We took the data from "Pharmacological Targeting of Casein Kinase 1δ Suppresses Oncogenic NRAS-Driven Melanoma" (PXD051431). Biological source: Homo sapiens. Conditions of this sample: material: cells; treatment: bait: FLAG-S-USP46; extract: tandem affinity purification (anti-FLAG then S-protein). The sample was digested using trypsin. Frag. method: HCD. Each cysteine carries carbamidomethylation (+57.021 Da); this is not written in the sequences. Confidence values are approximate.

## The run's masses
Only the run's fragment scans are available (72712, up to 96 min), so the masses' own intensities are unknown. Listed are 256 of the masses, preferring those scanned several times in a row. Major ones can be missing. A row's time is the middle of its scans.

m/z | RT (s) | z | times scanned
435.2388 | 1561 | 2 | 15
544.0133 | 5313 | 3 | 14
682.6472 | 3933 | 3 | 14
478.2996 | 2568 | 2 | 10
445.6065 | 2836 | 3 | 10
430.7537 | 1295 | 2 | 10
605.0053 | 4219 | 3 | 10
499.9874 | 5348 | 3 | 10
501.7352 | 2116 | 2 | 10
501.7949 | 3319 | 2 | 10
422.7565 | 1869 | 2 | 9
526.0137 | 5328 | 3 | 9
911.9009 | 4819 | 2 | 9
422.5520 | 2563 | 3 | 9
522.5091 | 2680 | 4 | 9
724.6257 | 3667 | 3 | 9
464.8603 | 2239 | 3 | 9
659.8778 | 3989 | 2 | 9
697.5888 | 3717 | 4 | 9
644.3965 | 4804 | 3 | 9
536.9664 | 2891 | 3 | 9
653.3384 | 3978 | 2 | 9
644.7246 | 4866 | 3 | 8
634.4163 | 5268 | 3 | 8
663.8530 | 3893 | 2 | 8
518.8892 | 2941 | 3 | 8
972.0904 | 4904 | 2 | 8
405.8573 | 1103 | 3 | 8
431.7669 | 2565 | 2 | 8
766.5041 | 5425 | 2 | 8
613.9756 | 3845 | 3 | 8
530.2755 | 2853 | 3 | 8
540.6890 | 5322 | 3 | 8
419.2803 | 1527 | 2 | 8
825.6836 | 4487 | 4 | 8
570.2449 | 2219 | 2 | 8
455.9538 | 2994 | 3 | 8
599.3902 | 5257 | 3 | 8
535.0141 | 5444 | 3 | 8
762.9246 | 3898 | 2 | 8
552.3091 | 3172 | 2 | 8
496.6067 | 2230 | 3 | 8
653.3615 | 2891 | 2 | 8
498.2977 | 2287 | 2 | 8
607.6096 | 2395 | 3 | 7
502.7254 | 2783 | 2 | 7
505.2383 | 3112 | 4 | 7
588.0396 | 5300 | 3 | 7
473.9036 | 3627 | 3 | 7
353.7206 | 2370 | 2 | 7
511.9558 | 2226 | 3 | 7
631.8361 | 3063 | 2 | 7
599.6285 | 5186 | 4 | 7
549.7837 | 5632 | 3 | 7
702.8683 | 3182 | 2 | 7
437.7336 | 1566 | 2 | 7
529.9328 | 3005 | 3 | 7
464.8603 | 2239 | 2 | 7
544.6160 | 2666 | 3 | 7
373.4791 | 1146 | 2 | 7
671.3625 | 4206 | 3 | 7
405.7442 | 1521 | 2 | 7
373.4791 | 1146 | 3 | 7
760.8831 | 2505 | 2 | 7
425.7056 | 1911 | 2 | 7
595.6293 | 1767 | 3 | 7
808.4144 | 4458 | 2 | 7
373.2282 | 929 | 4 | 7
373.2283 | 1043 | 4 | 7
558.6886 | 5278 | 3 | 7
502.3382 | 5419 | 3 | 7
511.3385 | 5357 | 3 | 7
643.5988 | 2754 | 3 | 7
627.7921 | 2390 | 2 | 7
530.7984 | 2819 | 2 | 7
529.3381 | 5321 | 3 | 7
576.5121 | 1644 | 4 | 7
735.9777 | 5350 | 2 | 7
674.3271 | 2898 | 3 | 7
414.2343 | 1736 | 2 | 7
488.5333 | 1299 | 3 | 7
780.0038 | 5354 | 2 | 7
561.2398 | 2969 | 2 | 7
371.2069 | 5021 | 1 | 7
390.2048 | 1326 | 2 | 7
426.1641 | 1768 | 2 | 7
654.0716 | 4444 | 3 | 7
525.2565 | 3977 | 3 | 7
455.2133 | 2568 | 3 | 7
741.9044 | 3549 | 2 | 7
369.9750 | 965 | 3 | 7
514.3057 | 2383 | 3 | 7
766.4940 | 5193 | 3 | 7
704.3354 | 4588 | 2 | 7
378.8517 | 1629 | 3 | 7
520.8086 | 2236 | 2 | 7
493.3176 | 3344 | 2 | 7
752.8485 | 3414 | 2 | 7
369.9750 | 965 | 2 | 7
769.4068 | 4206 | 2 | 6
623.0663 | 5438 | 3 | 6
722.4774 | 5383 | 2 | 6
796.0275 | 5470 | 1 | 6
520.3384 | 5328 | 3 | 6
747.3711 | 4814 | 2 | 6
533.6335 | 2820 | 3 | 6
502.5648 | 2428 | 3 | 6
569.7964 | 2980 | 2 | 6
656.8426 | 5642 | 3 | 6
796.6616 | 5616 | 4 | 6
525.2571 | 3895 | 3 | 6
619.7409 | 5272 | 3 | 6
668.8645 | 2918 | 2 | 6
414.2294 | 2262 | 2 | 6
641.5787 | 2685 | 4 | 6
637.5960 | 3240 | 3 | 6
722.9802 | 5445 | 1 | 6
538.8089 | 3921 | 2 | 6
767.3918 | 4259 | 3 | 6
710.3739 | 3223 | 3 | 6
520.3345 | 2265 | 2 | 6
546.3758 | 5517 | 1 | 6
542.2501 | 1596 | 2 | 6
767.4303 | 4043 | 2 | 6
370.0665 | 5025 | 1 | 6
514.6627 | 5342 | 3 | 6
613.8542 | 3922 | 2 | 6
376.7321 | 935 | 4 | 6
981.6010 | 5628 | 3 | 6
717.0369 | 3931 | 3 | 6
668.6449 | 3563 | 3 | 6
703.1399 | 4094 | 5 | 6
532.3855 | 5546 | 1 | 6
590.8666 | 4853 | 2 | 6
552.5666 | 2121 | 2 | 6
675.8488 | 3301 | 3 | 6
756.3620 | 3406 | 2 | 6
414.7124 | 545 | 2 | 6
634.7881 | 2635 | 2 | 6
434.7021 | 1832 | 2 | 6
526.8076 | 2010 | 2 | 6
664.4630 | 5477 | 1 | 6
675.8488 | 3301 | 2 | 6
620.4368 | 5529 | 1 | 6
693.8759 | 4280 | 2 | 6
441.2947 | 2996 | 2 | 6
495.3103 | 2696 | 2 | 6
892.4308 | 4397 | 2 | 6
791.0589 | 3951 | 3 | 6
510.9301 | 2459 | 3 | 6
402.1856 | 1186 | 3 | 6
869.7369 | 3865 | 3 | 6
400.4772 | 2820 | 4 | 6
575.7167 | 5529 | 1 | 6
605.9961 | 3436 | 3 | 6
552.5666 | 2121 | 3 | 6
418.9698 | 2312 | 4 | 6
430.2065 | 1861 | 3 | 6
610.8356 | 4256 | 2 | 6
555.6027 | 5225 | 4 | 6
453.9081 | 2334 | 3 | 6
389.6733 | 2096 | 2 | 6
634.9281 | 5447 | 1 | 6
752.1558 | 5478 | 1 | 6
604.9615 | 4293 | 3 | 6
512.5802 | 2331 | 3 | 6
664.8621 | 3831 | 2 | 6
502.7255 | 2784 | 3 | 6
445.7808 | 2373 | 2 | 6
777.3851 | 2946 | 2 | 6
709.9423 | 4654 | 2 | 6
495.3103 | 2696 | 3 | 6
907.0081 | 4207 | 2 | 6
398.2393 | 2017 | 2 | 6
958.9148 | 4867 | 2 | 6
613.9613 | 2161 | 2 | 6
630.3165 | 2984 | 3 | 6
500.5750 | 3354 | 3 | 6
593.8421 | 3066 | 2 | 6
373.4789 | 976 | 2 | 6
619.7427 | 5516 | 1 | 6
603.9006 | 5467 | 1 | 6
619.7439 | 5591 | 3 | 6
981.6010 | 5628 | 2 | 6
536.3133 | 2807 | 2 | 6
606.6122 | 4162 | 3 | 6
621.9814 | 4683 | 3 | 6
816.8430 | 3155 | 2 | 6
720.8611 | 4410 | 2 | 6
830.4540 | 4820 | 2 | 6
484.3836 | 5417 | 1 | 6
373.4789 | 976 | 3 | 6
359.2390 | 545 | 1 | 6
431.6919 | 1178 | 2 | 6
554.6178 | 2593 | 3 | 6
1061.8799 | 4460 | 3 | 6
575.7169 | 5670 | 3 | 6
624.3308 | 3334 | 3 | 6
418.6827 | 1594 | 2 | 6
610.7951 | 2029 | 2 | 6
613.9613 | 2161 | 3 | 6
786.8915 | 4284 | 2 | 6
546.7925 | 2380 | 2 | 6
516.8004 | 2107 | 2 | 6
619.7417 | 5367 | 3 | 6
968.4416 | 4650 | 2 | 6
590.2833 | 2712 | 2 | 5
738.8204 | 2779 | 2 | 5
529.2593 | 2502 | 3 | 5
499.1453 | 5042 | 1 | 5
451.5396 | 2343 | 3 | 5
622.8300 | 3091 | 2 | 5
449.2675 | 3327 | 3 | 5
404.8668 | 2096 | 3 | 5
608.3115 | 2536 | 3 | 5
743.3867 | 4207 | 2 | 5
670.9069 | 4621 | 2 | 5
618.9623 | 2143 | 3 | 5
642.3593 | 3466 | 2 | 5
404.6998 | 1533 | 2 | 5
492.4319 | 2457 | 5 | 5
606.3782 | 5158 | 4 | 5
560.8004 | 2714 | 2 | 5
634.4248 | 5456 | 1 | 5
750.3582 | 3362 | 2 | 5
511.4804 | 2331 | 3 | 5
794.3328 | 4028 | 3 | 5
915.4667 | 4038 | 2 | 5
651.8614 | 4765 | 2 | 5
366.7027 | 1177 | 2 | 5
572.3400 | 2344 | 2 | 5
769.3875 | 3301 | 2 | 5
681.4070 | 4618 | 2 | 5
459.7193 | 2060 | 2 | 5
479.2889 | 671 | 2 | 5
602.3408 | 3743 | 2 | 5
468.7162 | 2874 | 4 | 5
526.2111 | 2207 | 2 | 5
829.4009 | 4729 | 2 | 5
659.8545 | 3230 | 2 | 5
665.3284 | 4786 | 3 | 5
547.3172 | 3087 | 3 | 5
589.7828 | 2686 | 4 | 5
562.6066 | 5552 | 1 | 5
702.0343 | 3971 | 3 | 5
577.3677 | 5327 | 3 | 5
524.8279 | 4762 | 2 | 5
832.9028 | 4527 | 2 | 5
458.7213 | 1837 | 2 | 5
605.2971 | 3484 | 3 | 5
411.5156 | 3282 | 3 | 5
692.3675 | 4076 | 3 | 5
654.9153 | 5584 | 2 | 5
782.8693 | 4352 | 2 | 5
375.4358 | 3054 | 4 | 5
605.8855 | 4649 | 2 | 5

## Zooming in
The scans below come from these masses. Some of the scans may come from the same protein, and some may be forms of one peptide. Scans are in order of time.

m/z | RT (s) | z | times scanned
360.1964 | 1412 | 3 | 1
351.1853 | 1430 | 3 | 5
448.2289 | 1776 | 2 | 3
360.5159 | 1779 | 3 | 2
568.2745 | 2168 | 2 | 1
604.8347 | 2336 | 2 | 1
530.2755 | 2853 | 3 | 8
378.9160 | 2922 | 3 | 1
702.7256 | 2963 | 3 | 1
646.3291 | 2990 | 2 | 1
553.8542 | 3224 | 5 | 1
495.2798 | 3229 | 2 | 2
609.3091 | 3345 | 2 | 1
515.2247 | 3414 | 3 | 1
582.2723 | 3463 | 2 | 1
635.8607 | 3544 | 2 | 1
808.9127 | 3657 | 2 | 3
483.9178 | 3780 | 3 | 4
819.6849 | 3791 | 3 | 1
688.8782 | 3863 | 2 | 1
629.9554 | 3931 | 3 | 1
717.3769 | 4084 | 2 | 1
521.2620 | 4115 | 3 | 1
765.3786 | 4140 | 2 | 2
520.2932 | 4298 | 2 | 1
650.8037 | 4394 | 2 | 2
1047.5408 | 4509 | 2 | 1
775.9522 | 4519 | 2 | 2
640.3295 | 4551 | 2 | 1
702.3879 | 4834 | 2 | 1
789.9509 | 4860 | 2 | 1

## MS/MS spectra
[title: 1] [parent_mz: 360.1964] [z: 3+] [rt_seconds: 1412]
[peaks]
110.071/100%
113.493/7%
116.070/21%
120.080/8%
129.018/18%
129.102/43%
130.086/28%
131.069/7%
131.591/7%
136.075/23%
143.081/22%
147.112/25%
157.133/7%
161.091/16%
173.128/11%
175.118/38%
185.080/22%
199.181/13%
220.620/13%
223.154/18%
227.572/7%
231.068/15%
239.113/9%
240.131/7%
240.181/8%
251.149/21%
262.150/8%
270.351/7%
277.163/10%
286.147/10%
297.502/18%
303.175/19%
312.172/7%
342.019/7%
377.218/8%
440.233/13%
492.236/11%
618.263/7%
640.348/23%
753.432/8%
Labelled peaks:
110.071  immonium H
161.091  a2
175.118  y1
220.620  y3^2
277.163  y4^2
286.147  y2-17
297.502  y7^3
303.175  y2
377.218  y6^2
440.233  y3
640.348  y5
753.432  y6
Call: STHLSLHQR
Probability: 99%
Source protein: Zinc finger protein 391 (ZNF391, Q9UJN7)

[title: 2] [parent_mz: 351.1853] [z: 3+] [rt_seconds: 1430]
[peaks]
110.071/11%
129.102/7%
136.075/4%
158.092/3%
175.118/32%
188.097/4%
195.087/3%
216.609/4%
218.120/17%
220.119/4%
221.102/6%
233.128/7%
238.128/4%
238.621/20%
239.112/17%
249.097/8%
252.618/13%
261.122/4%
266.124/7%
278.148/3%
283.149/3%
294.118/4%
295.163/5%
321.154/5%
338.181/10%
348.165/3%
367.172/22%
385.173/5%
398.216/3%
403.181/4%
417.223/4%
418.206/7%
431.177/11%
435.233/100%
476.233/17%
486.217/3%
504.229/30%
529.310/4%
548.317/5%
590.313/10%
Labelled peaks:
110.071  immonium H
136.075  immonium Y
158.092  y1-17
175.118  y1
218.120  y3^2
221.102  b2-18
233.128  int PY-28
238.128  int HQ-28
239.112  b2
252.618  b4^2
261.122  int PY
266.124  int HQ
321.154  y2-17
338.181  y2
367.172  b3
403.181  int HQH
417.223  y3-18
418.206  y3-17
435.233  y3
476.233  a4
486.217  b4-18
504.229  b4
548.317  y4
Call: THQHIPYR
Probability: 99%
Source protein: Casein kinase I isoform delta (CSNK1D, P48730) (or a close relative)

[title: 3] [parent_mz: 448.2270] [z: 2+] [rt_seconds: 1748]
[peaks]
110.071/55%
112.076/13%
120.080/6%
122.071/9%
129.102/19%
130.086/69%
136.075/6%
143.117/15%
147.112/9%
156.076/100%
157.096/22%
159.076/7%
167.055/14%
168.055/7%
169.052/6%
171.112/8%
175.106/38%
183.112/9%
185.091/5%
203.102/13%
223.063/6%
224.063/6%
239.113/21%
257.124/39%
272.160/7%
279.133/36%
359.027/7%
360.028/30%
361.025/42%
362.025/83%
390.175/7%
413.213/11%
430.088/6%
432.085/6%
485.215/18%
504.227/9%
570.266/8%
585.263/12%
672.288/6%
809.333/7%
Labelled peaks:
110.071  immonium H
136.075  immonium Y
239.113  b2
279.133  y2
504.227  b4
Call: THQHIPY
Probability: 30%
Source protein: Casein kinase I isoform delta (CSNK1D, P48730) (or a close relative), if the peptide is right

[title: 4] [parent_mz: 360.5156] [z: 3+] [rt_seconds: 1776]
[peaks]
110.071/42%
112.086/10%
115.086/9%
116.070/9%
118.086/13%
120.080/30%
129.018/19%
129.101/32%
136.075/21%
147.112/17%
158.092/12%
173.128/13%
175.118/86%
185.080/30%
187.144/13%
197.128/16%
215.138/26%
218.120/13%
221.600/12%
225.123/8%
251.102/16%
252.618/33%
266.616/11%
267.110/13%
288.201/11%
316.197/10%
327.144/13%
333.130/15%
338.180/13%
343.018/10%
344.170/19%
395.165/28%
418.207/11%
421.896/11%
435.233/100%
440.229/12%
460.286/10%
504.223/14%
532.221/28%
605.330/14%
Against scan 2, the neutral mass is about 27.99 Da heavier. The peaks in common include that scan's y1, y2, y3 and y3^2. Shifted by that mass, divided by the ion's charge: that scan's b2 to 267.110, b3 to 395.165, b4 to 532.221, b4^2 to 266.616.
Labelled peaks:
110.071  immonium H
112.086  immonium R-17
136.075  immonium Y
158.092  y1-17
175.118  y1
218.120  y3^2
266.616  b4^2
267.110  b2
338.180  y2
395.165  b3
418.207  y3-17
435.233  y3
532.221  b4
Call: (+27.99)-THQHIPYR
Probability: 85%
Source protein: Casein kinase I isoform delta (CSNK1D, P48730) (or a close relative)

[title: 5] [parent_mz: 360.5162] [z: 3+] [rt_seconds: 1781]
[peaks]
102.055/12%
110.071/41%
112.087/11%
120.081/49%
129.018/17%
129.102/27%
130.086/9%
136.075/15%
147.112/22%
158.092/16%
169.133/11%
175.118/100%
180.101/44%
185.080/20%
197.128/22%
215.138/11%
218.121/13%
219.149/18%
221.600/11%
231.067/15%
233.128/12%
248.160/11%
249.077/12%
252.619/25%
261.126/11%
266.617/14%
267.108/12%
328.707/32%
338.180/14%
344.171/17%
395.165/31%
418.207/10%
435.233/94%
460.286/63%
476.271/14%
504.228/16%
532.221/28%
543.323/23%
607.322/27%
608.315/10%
The same precursor as scan 4 and at about the same time. Shared peaks include that scan's b2, b3, b4, b4^2, y1, y2, y3 and y3^2.
Labelled peaks:
102.055  a1
110.071  immonium H
112.087  immonium R-17
136.075  immonium Y
158.092  y1-17
175.118  y1
218.121  y3^2
266.617  b4^2
267.108  b2
338.180  y2
395.165  b3
418.207  y3-17
435.233  y3
504.228  a4
532.221  b4
Call: (+27.99)-THQHIPYR
Probability: 85%
Source protein: Casein kinase I isoform delta (CSNK1D, P48730) (or a close relative)

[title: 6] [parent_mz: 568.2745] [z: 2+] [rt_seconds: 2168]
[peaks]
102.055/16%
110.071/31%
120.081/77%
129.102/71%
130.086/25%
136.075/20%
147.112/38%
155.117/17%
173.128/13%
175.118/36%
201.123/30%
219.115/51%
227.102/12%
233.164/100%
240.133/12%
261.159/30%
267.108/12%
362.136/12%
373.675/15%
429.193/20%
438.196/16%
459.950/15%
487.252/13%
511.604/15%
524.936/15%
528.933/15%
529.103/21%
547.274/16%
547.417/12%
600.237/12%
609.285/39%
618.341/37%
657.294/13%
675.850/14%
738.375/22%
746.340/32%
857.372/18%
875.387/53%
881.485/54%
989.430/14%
Labelled peaks:
102.055  immonium E
110.071  immonium H
120.081  immonium F
129.102  y1-18
130.086  y1-17
147.112  y1
233.164  a2
261.159  b2
267.108  int EH
373.675  y6^2
429.193  y7-18^2
438.196  y7^2
609.285  y5
746.340  y6
857.372  y7-18
875.387  y7
989.430  b8
Call: FIEHGEFEK
Probability: 99%
Source protein: Protein PALS1 (PALS1, Q8N3R9)

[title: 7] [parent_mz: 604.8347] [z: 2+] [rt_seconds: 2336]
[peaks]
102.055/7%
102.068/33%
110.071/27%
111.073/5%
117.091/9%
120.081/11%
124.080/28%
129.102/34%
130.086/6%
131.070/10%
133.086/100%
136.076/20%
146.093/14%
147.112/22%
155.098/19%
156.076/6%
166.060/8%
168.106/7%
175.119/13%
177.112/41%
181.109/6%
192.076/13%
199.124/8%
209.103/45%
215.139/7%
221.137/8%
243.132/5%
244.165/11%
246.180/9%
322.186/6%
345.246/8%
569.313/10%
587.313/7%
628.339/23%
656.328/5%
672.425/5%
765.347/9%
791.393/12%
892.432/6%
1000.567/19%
Labelled peaks:
102.055  immonium E
110.071  immonium H
111.073  immonium H isotope
129.102  y1-18
130.086  y1-17
147.112  y1
181.109  a2
209.103  b2
246.180  y2
345.246  y3
569.313  y10^2
672.425  y6
765.347  b7
1000.567  y9
Call: AHNDVVEVVVK
Probability: 99%
Source protein: Poly [ADP-ribose] polymerase tankyrase-2 (TNKS2, Q9H2K2)

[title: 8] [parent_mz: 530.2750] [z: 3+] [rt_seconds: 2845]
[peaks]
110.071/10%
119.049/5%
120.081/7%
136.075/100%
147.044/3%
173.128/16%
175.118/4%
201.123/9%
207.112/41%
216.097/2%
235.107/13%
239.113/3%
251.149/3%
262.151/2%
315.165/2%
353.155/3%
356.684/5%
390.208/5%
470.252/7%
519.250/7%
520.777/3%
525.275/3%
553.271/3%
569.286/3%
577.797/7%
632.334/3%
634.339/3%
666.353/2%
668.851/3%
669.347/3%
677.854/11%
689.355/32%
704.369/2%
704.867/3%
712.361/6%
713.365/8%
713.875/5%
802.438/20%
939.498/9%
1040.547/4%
Labelled peaks:
110.071  immonium H
136.075  immonium Y
173.128  int SI-28
175.118  y1
201.123  int SI
207.112  a2
216.097  int NT
235.107  b2
239.113  int TH
251.149  int HL
262.151  y2
315.165  int SIN
353.155  int NTH
390.208  y3
470.252  y8^2
519.250  y4
520.777  y9^2
569.286  y10-17^2
577.797  y10^2
632.334  y5
634.339  y11^2
668.851  y12-18^2
669.347  y12-17^2
677.854  y12^2
689.355  y6
704.369  y13-18^2
704.867  y13-17^2
802.438  y7
939.498  y8
1040.547  y9
Call: YASINTHLGIEQSR
Probability: 99%
Source protein: Casein kinase I isoform delta (CSNK1D, P48730) (or a close relative)

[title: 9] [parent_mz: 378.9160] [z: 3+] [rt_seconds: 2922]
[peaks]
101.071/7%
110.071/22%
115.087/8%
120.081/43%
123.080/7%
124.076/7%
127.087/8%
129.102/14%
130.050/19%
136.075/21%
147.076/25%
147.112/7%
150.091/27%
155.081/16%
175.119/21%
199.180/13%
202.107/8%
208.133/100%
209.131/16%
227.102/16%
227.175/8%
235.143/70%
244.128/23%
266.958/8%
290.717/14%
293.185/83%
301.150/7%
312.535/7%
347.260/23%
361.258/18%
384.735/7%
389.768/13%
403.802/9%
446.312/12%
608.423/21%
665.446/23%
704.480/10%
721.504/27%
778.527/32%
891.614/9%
Labelled peaks:
101.071  immonium Q
130.050  y1-17
147.076  y1
227.102  y2-17
244.128  y2
301.150  y3
361.258  b6^2
446.312  b8^2
608.423  b5
704.480  b6-17
721.504  b6
891.614  b8
Call: KRPIILIGPQ
Probability: 99%
Source protein: Protein PALS1 (PALS1, Q8N3R9)

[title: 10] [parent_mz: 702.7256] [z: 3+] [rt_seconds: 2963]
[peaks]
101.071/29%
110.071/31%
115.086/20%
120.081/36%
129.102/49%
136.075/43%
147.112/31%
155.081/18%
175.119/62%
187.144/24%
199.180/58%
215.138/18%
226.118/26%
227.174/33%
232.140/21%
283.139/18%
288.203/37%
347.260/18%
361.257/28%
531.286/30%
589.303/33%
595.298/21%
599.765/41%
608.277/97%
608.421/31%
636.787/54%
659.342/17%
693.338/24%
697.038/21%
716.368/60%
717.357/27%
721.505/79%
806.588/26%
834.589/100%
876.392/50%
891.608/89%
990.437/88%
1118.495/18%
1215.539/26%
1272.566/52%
Compared with scan 9, this peptide measures about 971.43 Da heavier. Shared peaks include that scan's b5, b6, b6^2 and b8. Shifted by that mass: scan 9's y1 to 1118.495 (y9 here), y2 to 1215.539 (y10 here), y3 to 1272.566 (y11 here).
Labelled peaks:
101.071  immonium Q
155.081  int GP
175.119  y1
199.180  int II-28
226.118  int PQ
227.174  int II
283.139  int GPQ
288.203  y2
361.257  b6^2
531.286  y4
599.765  y10-17^2
608.277  y10^2
608.421  b5
636.787  y11^2
659.342  y5
693.338  y12^2
697.038  parent-17^3
716.368  y6
721.505  b6
806.588  a7
834.589  b7
876.392  y7
891.608  b8
990.437  y8
1118.495  y9
1215.539  y10
1272.566  y11
Call: KRPIILIGPQNCGQNELR
Probability: 99%
Source protein: Protein PALS1 (PALS1, Q8N3R9)

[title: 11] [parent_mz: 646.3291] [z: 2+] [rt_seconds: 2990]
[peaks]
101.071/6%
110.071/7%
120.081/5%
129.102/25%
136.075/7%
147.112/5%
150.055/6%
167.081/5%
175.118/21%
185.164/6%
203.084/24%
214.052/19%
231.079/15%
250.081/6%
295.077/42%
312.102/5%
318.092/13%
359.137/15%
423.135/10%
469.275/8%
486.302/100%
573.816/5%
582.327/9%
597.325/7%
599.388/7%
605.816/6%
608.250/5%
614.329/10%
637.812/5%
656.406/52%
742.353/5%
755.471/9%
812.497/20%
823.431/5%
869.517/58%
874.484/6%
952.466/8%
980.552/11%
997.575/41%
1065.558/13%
Labelled peaks:
101.071  immonium Q
175.118  y1
231.079  b2-64
295.077  b2
359.137  b3-64
423.135  b3
469.275  y4-17
486.302  y4
599.388  y5
614.329  parent-64^2
637.812  parent-17^2
656.406  y6
742.353  b8-64
755.471  y7
812.497  y8
869.517  y9
980.552  y10-17
997.575  y10
Call: M(+15.99)M(+15.99)QGGVGIPTIR
Probability: 99%
Source protein: Casein kinase I isoform delta (CSNK1D, P48730)

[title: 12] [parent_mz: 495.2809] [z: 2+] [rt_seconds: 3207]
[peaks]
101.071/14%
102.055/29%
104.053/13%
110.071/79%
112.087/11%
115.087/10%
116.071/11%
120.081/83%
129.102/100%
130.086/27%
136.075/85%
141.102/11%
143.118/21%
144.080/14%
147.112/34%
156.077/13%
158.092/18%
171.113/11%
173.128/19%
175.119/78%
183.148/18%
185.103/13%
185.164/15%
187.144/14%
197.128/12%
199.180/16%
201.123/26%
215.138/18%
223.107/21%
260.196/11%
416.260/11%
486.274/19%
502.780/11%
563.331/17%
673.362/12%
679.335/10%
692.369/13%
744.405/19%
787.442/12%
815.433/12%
Labelled peaks:
102.055  immonium E
112.087  immonium R-17
120.081  immonium F
158.092  y1-17
175.119  y1
185.103  b1
416.260  y4
486.274  parent-18^2
563.331  y5
673.362  b5
692.369  y6
744.405  b6
787.442  y7-18
815.433  b7
Call: (+27.99)-RLEFVAAR
Probability: 70%
Source protein: Poliovirus receptor (PVR, P15151), if the peptide is right

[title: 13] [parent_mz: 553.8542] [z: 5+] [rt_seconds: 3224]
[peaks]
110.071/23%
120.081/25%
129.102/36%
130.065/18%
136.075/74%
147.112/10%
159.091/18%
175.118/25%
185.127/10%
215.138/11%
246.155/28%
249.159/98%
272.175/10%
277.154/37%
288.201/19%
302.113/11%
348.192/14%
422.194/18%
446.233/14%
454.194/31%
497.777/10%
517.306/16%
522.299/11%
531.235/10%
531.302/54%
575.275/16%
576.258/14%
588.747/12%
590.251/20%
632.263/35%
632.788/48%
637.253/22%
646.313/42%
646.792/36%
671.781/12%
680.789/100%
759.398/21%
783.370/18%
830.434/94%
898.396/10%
Labelled peaks:
110.071  immonium H
136.075  immonium Y
159.091  immonium W
175.118  y1
246.155  y2
302.113  int DW
446.233  y4
454.194  y12^3
531.235  y9^2
575.275  y5
588.747  y10^2
590.251  b9^2
632.263  y11^2
646.313  y6
646.792  b10^2
671.781  y12-18^2
680.789  y12^2
783.370  y7
898.396  y8
Call: M(+15.99)DKEETKDWILPSDYDHAEAEAR
Probability: 98%
Source protein: Calumenin (CALU, O43852)

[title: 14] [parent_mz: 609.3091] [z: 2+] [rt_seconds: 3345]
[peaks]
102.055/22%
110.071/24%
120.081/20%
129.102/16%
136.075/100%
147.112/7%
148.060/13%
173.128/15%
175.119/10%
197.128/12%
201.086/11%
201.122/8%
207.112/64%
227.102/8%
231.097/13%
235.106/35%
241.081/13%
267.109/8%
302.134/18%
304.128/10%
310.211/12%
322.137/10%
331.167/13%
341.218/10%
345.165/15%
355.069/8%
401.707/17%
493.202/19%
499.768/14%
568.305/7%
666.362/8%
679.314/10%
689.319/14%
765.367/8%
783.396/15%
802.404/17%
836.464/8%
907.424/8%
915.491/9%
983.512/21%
Labelled peaks:
102.055  immonium E
110.071  immonium H
136.075  immonium Y
148.060  y1
173.128  int SI-28
201.122  int SI
207.112  a2
235.106  b2
304.128  b3-18
322.137  b3
568.305  y5
783.396  y7
983.512  y9
Call: YASINTHLGIE
Probability: 99%
Source protein: Casein kinase I isoform delta (CSNK1D, P48730) (or a close relative)

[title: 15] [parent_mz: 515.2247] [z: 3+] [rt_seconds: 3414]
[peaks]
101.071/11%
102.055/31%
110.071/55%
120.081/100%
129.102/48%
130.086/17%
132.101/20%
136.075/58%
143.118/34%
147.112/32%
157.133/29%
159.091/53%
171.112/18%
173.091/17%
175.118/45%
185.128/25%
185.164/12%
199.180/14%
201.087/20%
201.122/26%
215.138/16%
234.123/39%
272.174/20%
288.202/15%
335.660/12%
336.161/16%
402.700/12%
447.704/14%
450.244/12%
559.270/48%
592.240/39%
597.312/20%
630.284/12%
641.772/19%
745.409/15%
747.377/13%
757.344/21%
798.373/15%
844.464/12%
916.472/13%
Labelled peaks:
102.055  immonium E
110.071  immonium H
120.081  immonium F
175.118  y1
234.123  a2
447.704  y7^2
450.244  y4
592.240  y9^2
597.312  y5
641.772  y10^2
757.344  y6
Call: NFVCEHCFGAFR
Probability: 99%
Source protein: Zinc finger protein 740 (ZNF740, Q8NDX6)

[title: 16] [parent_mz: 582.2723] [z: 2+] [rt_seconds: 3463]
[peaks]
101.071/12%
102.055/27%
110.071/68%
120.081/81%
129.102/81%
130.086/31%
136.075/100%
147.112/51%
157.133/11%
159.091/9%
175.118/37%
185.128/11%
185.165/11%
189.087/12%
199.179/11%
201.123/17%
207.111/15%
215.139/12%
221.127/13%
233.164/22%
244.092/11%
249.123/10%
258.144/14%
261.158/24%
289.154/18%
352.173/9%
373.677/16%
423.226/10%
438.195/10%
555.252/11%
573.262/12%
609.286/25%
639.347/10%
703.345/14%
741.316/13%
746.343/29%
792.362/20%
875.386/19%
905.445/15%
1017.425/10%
Against scan 6, the neutral mass is about 28.00 Da heavier. The peaks in common include that scan's y1, y5, y6, y6^2, y7 and y7^2. Moved by the same mass: that scan's b2 to 289.154, b8 to 1017.425.
Labelled peaks:
102.055  immonium E
110.071  immonium H
120.081  immonium F
129.102  y1-18
130.086  y1-17
147.112  y1
258.144  y2-18
261.158  a2
289.154  b2
373.677  y6^2
423.226  y3
438.195  y7^2
555.252  b4
573.262  parent-18^2
609.286  y5
741.316  b6
746.343  y6
875.386  y7
1017.425  b8
Call: (+27.99)-FIEHGEFEK
Probability: 75%
Source protein: Protein PALS1 (PALS1, Q8N3R9), if the peptide is right

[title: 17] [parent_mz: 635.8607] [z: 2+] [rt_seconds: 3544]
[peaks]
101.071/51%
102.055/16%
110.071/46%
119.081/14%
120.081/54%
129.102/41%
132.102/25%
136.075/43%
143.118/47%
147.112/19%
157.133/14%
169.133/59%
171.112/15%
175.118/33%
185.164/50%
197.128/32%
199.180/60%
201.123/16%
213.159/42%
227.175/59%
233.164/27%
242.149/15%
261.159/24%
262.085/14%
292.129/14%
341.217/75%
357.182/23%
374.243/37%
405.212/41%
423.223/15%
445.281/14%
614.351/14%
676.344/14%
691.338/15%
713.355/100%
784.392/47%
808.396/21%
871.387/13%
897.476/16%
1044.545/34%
Labelled peaks:
101.071  immonium Q
102.055  immonium E
120.081  immonium F
175.118  y1
199.180  a2
227.175  b2
357.182  y6^2
374.243  b3
445.281  int IFIA
713.355  y6
784.392  y7
897.476  y8
1044.545  y9
Call: IIFIAPPSQER
Probability: 99%
Source protein: Protein PALS1 (PALS1, Q8N3R9)

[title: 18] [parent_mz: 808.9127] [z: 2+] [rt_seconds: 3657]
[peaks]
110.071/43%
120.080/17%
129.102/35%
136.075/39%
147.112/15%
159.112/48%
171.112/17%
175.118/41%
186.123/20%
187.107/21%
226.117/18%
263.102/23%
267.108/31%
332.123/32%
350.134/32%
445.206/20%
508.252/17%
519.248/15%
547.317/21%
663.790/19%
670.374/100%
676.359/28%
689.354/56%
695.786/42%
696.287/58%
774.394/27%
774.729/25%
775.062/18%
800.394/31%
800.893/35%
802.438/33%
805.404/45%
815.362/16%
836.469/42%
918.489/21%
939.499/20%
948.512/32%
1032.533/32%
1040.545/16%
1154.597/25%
Compared with scan 8, the neutral mass is about 28.01 Da heavier. Recurring here: that scan's y1, y4, y6, y7, y8 and y9.
Labelled peaks:
110.071  immonium H
136.075  immonium Y
175.118  y1
263.102  b2
332.123  b3-18
350.134  b3
445.206  b4-18
519.248  y4
689.354  y6
800.394  parent-17^2
800.893  parent-17^2 isotope
802.438  y7
815.362  b7
939.499  y8
1040.545  y9
1154.597  y10
Call: (+27.99)-YASINTHLGIEQSR
Probability: 90%
Source protein: Casein kinase I isoform delta (CSNK1D, P48730) (or a close relative)

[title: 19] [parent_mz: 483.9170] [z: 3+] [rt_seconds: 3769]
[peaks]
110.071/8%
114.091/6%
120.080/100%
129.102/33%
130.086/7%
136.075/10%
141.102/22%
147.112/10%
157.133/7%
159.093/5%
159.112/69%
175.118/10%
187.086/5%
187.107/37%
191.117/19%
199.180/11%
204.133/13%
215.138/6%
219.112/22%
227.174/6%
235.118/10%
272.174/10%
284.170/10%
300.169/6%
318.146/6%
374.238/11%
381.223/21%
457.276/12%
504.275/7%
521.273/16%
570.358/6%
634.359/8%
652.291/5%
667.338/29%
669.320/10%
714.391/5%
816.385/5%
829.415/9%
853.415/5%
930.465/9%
Labelled peaks:
120.080  immonium F
129.102  y1-18
130.086  y1-17
147.112  y1
159.112  y3^2
187.107  a2
204.133  y2
318.146  int LM(+15.99)G
374.238  y4
457.276  y5-64
521.273  y5
570.358  y6-64
634.359  y6
652.291  b6-17
669.320  b6
816.385  b7
Call: DVKPDNFLM(+15.99)GLGK
Probability: 99%
Source protein: Casein kinase I isoform delta (CSNK1D, P48730) (or a close relative)

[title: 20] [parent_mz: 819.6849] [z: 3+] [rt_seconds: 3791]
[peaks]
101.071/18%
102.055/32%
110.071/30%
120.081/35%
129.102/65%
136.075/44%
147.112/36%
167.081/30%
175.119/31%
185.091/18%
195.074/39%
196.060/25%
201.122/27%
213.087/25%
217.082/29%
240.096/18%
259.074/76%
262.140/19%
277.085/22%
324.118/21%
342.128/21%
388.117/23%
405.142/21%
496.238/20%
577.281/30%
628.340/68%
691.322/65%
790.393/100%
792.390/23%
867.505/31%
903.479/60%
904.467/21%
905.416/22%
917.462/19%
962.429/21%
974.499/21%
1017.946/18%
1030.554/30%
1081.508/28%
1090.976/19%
Labelled peaks:
101.071  immonium Q
102.055  a1
110.071  immonium H
120.081  immonium F
129.102  y1-18
136.075  immonium Y
147.112  y1
213.087  b2-64
217.082  int DT
259.074  b2-18
262.140  y2
277.085  b2
342.128  b3-64
388.117  b3-18
405.142  int M(+15.99)EQ
577.281  y5
691.322  y6
790.393  y7
903.479  y8
905.416  y16^2
962.429  y17^2
1017.946  y18-17^2
1090.976  y19^2
Call: EM(+15.99)EQNN(+0.98)GHYFDTAIVNSDLDK
Probability: 85%
Source protein: Protein PALS1 (PALS1, Q8N3R9)

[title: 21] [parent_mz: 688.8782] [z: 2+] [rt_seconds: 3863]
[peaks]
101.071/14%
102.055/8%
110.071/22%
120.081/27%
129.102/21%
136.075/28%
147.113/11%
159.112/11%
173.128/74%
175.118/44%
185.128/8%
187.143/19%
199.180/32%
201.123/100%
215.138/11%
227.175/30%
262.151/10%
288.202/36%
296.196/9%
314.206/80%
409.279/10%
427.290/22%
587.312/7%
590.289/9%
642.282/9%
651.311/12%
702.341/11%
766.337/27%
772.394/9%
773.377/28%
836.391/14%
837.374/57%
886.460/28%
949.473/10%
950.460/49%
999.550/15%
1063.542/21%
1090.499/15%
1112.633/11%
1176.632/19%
Labelled peaks:
173.128  a2
175.118  y1
185.128  int LA
199.180  int LL-28
201.123  b2
227.175  int LL
262.151  y2
296.196  b3-18
314.206  b3
409.279  b4-18
427.290  b4
587.312  y5-64
651.311  y5
702.341  y6-64
766.337  y6
773.377  y7-64
837.374  y7
886.460  y8-64
950.460  y8
999.550  y9-64
1063.542  y9
1112.633  y10-64
1176.632  y10
Call: TVLLLADQ(+0.98)M(+15.99)ISR
Probability: 95%
Source protein: Casein kinase I isoform delta (CSNK1D, P48730) (or a close relative)

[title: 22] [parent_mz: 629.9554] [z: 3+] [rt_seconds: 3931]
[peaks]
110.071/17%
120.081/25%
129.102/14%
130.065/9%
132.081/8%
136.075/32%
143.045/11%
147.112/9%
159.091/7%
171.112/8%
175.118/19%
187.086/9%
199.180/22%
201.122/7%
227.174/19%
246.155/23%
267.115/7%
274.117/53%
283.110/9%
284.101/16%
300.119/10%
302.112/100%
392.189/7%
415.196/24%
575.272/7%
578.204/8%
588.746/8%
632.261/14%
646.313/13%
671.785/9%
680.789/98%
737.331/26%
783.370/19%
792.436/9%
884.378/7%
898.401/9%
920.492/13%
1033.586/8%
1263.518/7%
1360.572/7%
Compared with scan 13, this peptide measures about 877.39 Da lighter. Recurring here: scan 13's y2, y5, y6, y7, y8, y10^2, y11^2 and y12^2.
Labelled peaks:
110.071  immonium H
136.075  immonium Y
159.091  immonium W
175.118  y1
199.180  int IL-28
227.174  int IL
246.155  y2
274.117  a2
284.101  b2-18
300.119  int PSD
302.112  b2
392.189  y7^2
415.196  b3
575.272  y5
578.204  int PSDYD
588.746  y10^2
632.261  y11^2
646.313  y6
671.785  y12-18^2
680.789  y12^2
737.331  y13^2
783.370  y7
898.401  y8
1263.518  y11
1360.572  y12
Call: DWILPSDYDHAEAEAR
Probability: 99%
Source protein: Calumenin (CALU, O43852)

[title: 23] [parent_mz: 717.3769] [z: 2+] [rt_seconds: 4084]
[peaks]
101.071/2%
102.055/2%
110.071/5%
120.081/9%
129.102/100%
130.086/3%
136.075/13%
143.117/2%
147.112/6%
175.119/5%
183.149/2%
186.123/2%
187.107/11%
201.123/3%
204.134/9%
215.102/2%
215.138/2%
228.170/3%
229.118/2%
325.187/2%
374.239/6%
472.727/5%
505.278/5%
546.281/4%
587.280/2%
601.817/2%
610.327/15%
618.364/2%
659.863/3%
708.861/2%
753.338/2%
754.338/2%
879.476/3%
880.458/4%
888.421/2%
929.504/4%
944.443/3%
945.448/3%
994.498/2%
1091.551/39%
Against scan 19, this peptide measures about 15.99 Da lighter. Recurring here: scan 19's y1, y2 and y4. Moved by the same mass: that scan's y5 to 505.278, y6 to 618.364.
Labelled peaks:
120.081  immonium F
129.102  y1-18
130.086  y1-17
147.112  y1
186.123  y2-18
187.107  a2
204.134  y2
215.102  b2
228.170  int VK
325.187  b3-18
374.239  y4
505.278  y5
546.281  y10^2
587.280  int PDNFL
601.817  y11-17^2
610.327  y11^2
618.364  y6
659.863  y12^2
708.861  parent-17^2
879.476  y8
994.498  y9
1091.551  y10
Call: DVKPDNFLMGLGK
Probability: 99%
Source protein: Casein kinase I isoform delta (CSNK1D, P48730) (or a close relative)

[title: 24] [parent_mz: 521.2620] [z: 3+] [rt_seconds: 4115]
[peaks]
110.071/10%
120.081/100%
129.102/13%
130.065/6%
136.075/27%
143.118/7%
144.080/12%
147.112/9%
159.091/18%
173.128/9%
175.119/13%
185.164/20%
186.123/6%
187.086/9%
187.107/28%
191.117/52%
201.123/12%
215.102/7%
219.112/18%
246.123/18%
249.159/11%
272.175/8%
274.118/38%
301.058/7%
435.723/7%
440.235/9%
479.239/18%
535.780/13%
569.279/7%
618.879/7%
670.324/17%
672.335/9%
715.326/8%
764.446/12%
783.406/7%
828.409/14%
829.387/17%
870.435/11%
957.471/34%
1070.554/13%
Labelled peaks:
110.071  immonium H
120.081  immonium F
159.091  immonium W
173.128  int IS-28
175.119  y1
191.117  a2
201.123  int IS
219.112  b2
246.123  int SW-28
274.118  int SW
435.723  y7^2
440.235  y3
479.239  y8^2
535.780  y9^2
569.279  y4
670.324  y5
672.335  y11^2
783.406  y6
870.435  y7
957.471  y8
1070.554  y9
Call: AFSWISSLTEHQR
Probability: 99%
Source protein: Zinc finger protein 391 (ZNF391, Q9UJN7)

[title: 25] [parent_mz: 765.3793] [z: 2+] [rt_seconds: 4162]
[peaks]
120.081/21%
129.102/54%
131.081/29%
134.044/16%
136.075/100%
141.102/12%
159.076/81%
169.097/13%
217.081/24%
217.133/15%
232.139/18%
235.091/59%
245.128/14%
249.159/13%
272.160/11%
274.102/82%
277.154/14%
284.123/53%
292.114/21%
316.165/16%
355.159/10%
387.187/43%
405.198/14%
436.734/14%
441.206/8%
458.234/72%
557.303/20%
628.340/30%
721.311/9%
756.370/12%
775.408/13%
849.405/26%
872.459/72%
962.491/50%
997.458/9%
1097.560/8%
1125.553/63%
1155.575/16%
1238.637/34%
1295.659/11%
Labelled peaks:
120.081  immonium F
131.081  int GT-28
134.044  y1
136.075  immonium Y
159.076  int GT
217.081  y2-18
235.091  y2
249.159  int IY-28
272.160  int LGT
274.102  y3-18
277.154  int IY
292.114  y3
387.187  y4-18
405.198  y4
756.370  parent-18^2
849.405  b9
962.491  b10
1097.560  a11
1125.553  b11
1238.637  b12
1295.659  b13
Call: KIGSGSFGDIYLGTD
Probability: 90%
Source protein: Casein kinase I isoform delta (CSNK1D, P48730)

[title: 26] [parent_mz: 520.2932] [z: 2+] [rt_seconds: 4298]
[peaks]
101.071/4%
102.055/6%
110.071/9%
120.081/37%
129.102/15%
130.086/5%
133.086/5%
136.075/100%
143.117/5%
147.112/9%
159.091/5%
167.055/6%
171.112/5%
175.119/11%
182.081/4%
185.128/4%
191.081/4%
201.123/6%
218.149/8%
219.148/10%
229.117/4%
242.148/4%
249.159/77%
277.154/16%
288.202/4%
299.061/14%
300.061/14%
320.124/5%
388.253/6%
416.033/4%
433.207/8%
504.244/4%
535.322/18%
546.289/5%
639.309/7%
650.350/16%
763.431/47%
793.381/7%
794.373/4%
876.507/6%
Labelled peaks:
120.081  immonium F
129.102  y1-18
130.086  y1-17
136.075  immonium Y
143.117  int GL-28
147.112  y1
171.112  int GL
185.128  int LA
201.123  y2-17
218.149  y2
229.117  int ID
242.148  int GLA
249.159  a2
277.154  b2
320.124  int DFG
388.253  y4
433.207  int IDFG
535.322  y5
650.350  y6
763.431  y7
Call: YIIDFGLAK
Probability: 99%
Source protein: Casein kinase I isoform delta (CSNK1D, P48730) (or a close relative)

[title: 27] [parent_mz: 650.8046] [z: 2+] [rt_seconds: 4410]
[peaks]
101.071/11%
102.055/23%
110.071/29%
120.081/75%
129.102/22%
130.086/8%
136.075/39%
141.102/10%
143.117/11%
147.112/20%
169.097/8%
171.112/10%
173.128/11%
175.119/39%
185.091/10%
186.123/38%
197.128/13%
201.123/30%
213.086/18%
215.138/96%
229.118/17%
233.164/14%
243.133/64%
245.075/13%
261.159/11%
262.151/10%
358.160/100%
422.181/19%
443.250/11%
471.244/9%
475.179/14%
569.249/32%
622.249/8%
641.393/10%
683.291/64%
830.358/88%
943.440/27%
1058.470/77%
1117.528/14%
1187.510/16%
Labelled peaks:
102.055  immonium E
120.081  immonium F
175.119  y1
201.123  int DL-28
215.138  a2
229.118  int DL
233.164  int LF-28
243.133  b2
245.075  int ED
261.159  int LF
262.151  y2
358.160  b3
422.181  y3
443.250  a4
471.244  b4
569.249  y4
683.291  y5
830.358  y6
943.440  y7
1058.470  y8
1187.510  y9
Call: LEDLFNFCSR
Probability: 99%
Source protein: Casein kinase I isoform delta (CSNK1D, P48730) (or a close relative)

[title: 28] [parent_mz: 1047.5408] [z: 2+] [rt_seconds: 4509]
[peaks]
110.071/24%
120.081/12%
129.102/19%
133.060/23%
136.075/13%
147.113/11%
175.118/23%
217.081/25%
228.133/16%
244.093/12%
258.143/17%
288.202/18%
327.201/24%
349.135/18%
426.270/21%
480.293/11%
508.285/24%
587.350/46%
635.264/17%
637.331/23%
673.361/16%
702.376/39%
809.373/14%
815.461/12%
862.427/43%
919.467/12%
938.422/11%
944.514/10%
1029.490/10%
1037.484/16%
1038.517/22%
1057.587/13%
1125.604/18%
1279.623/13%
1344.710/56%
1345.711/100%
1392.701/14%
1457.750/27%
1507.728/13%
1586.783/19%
Labelled peaks:
110.071  immonium H
175.118  y1
258.143  b3
288.202  y2
480.293  a5
508.285  b5
587.350  y5
637.331  b6
702.376  y6
809.373  b8
815.461  y7
862.427  y15^2
938.422  b9
944.514  y8
1037.484  b10
1038.517  parent-18^2
1057.587  y9
1279.623  b12
1392.701  b13
1457.750  y13
1507.728  b14
1586.783  y14
Call: SGLLHEGDEVLEIN(+0.98)GIEIR
Probability: 99%
Source protein: Protein PALS1 (PALS1, Q8N3R9)

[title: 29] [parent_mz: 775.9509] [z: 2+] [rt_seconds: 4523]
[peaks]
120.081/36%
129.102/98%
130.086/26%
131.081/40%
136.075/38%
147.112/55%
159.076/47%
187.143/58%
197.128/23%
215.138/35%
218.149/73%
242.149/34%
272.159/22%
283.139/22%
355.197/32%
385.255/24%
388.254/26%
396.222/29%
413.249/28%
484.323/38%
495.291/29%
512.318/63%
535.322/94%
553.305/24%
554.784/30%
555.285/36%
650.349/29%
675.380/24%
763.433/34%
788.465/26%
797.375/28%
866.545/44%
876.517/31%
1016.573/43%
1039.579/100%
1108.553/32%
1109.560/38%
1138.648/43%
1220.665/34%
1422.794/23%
Compared with scan 26, this peptide measures about 511.32 Da heavier. Shared peaks include that scan's y1, y2, y4, y5, y6 and y7. Shifted by that mass: scan 26's b2 to 788.465 (b7 here).
Labelled peaks:
120.081  immonium F
129.102  y1-18
130.086  y1-17
136.075  immonium Y
147.112  y1
218.149  y2
242.149  int GLA
283.139  b3-17
385.255  a4
388.254  y4
396.222  b4-17
413.249  b4
484.323  a5
495.291  b5-17
512.318  b5
535.322  y5
650.349  y6
675.380  b6
763.433  y7
788.465  b7
876.517  y8
1016.573  b9
1039.579  y9
1138.648  y10
1220.665  b11
1422.794  y13
Call: KGNLVYIIDFGLAK
Probability: 99%
Source protein: Casein kinase I isoform delta (CSNK1D, P48730) (or a close relative)
Further peaks fit a co-eluting peptide: SALTIQLIQNHFVDEYDPTIEDSYRK, 4+, precursor 774.64. Ions: b2 159.076, b3 272.159, y4 553.305, y6 797.375, y9 1108.553

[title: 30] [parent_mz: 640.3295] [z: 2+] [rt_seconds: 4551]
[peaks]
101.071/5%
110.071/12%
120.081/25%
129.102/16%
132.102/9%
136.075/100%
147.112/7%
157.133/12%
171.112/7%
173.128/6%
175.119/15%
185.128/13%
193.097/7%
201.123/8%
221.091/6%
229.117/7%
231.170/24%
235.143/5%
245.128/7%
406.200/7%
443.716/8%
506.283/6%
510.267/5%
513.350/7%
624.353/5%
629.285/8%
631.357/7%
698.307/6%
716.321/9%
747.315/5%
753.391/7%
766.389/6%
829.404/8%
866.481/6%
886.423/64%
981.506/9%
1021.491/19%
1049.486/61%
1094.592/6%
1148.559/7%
Labelled peaks:
132.102  y1
136.075  immonium Y
171.112  int LG
173.128  int SL-28
193.097  int GY-28
201.123  int SL
221.091  int GY
229.117  int DL
231.170  y2
406.200  b7-18^2
443.716  b8^2
629.285  b5
698.307  b6-18
716.321  b6
829.404  b7
886.423  b8
1021.491  a9
1049.486  b9
1148.559  b10
Call: RDDLESLGYVL
Probability: 99%
Source protein: Casein kinase I isoform delta (CSNK1D, P48730) (or a close relative)

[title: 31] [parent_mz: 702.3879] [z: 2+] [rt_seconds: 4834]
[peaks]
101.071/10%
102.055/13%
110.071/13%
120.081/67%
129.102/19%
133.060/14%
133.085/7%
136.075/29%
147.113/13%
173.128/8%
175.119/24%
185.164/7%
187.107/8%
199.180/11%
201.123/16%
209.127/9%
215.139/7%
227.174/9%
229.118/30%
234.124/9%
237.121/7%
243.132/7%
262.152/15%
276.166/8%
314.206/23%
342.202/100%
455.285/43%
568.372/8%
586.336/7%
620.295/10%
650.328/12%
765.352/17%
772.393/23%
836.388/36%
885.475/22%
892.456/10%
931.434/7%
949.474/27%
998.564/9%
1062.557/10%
Labelled peaks:
101.071  immonium Q
102.055  a1
175.119  y1
199.180  int LL-28
201.123  a2
227.174  int LL
229.118  b2
262.152  y2
314.206  a3
342.202  b3
455.285  b4
568.372  b5
650.328  y5
765.352  y6
772.393  y7-64
836.388  y7
885.475  y8-64
949.474  y8
998.564  y9-64
1062.557  y9
Call: (+27.99)-TVLLLADQM(+15.99)ISR
Probability: 85%
Source protein: Casein kinase I isoform delta (CSNK1D, P48730) (or a close relative)

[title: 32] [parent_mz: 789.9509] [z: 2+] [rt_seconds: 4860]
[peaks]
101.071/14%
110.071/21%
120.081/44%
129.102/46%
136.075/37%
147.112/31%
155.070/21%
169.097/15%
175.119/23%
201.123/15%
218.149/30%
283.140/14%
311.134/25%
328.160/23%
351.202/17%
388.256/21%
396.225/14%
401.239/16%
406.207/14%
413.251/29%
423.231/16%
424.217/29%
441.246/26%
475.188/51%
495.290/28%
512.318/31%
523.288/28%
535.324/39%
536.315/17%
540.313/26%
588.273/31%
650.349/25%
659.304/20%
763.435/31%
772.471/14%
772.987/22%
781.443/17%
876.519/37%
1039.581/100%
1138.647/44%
Compared with scan 29, this peptide measures about 28.00 Da heavier. Recurring here: that scan's y2, y4, y5, y6, y7, y8, y9 and y10. Shifted by that mass: that scan's b4 to 441.246, b5 to 540.313.
Labelled peaks:
120.081  immonium F
129.102  a1
136.075  immonium Y
147.112  y1
201.123  y2-17
218.149  y2
311.134  b3-17
328.160  b3
388.256  y4
413.251  a4
423.231  b4-18
424.217  b4-17
441.246  b4
512.318  a5
523.288  b5-17
535.324  y5
540.313  b5
650.349  y6
763.435  y7
876.519  y8
1039.581  y9
1138.647  y10
Call: (+27.99)-KGNLVYIIDFGLAK
Probability: 70%
Other candidates: K(+27.99)GNLVYIIDFGLAK - 15%
The fragments leave the site open.
Source protein: Casein kinase I isoform delta (CSNK1D, P48730) (or a close relative)

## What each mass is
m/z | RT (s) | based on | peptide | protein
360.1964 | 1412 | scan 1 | STHLSLHQR | ZNF391
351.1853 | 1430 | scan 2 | THQHIPYR | CSNK1D (or a close relative)
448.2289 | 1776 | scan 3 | THQHIPY (only a guess) | CSNK1D (or a close relative), if the peptide is right
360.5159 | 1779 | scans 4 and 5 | (+27.99)-THQHIPYR | CSNK1D (or a close relative)
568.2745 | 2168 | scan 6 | FIEHGEFEK | PALS1
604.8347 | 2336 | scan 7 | AHNDVVEVVVK | TNKS2
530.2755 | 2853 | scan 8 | YASINTHLGIEQSR | CSNK1D (or a close relative)
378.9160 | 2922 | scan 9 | KRPIILIGPQ | PALS1
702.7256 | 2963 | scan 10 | KRPIILIGPQNCGQNELR | PALS1
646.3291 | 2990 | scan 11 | M(+15.99)M(+15.99)QGGVGIPTIR | CSNK1D
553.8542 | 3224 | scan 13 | M(+15.99)DKEETKDWILPSDYDHAEAEAR | CALU
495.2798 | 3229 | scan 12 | (+27.99)-RLEFVAAR (uncertain) | PVR, if the peptide is right
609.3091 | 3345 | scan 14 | YASINTHLGIE | CSNK1D (or a close relative)
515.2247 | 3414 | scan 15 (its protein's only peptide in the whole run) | NFVCEHCFGAFR | ZNF740 (rests on one peptide)
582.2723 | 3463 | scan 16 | (+27.99)-FIEHGEFEK (uncertain) | PALS1, if the peptide is right
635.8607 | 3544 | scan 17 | IIFIAPPSQER | PALS1
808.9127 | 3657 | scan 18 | (+27.99)-YASINTHLGIEQSR | CSNK1D (or a close relative)
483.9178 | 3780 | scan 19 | DVKPDNFLM(+15.99)GLGK | CSNK1D (or a close relative)
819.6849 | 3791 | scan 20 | EM(+15.99)EQNN(+0.98)GHYFDTAIVNSDLDK | PALS1
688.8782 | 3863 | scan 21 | TVLLLADQ(+0.98)M(+15.99)ISR | CSNK1D (or a close relative)
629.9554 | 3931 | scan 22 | DWILPSDYDHAEAEAR | CALU
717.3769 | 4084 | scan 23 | DVKPDNFLMGLGK | CSNK1D (or a close relative)
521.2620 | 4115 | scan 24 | AFSWISSLTEHQR | ZNF391
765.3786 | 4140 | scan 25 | KIGSGSFGDIYLGTD | CSNK1D
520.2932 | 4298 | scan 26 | YIIDFGLAK | CSNK1D (or a close relative)
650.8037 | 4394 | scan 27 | LEDLFNFCSR | CSNK1D (or a close relative)
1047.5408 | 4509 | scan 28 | SGLLHEGDEVLEIN(+0.98)GIEIR | PALS1
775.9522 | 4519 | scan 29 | KGNLVYIIDFGLAK | CSNK1D (or a close relative)
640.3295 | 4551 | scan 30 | RDDLESLGYVL | CSNK1D (or a close relative)
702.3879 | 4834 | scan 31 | (+27.99)-TVLLLADQM(+15.99)ISR | CSNK1D (or a close relative)
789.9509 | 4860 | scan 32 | (+27.99)-KGNLVYIIDFGLAK (site uncertain) | CSNK1D (or a close relative)

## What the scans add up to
- Scans 1 and 24: 2 peptides of Zinc finger protein 391 (ZNF391, Q9UJN7). These scans cover residues 177-185 and 257-269 of its 358 residues.
- Scans 2, 4, 5, 8, 11, 14, 18, 19, 21, 23, 25, 26, 27, 29, 30, 31 and 32: 11 peptides of Casein kinase I isoform delta (CSNK1D, P48730). These scans cover residues 14-28, 58-69, 89-98, 104-115, 128-154, 161-168 and 179-203 of its 415 residues. 9 of the peptides could also come from a close relative. Scan 3 may belong here too.
- Scans 6, 9, 10, 17, 20 and 28: 6 peptides of Protein PALS1 (PALS1, Q8N3R9). These scans cover residues 292-310, 479-496, 545-553, 594-604 and 630-650 of its 675 residues. Scan 16 may belong here too.
- Scans 13 and 22: 2 peptides of Calumenin (CALU, O43852). These scans cover residues 249-271 of its 315 residues.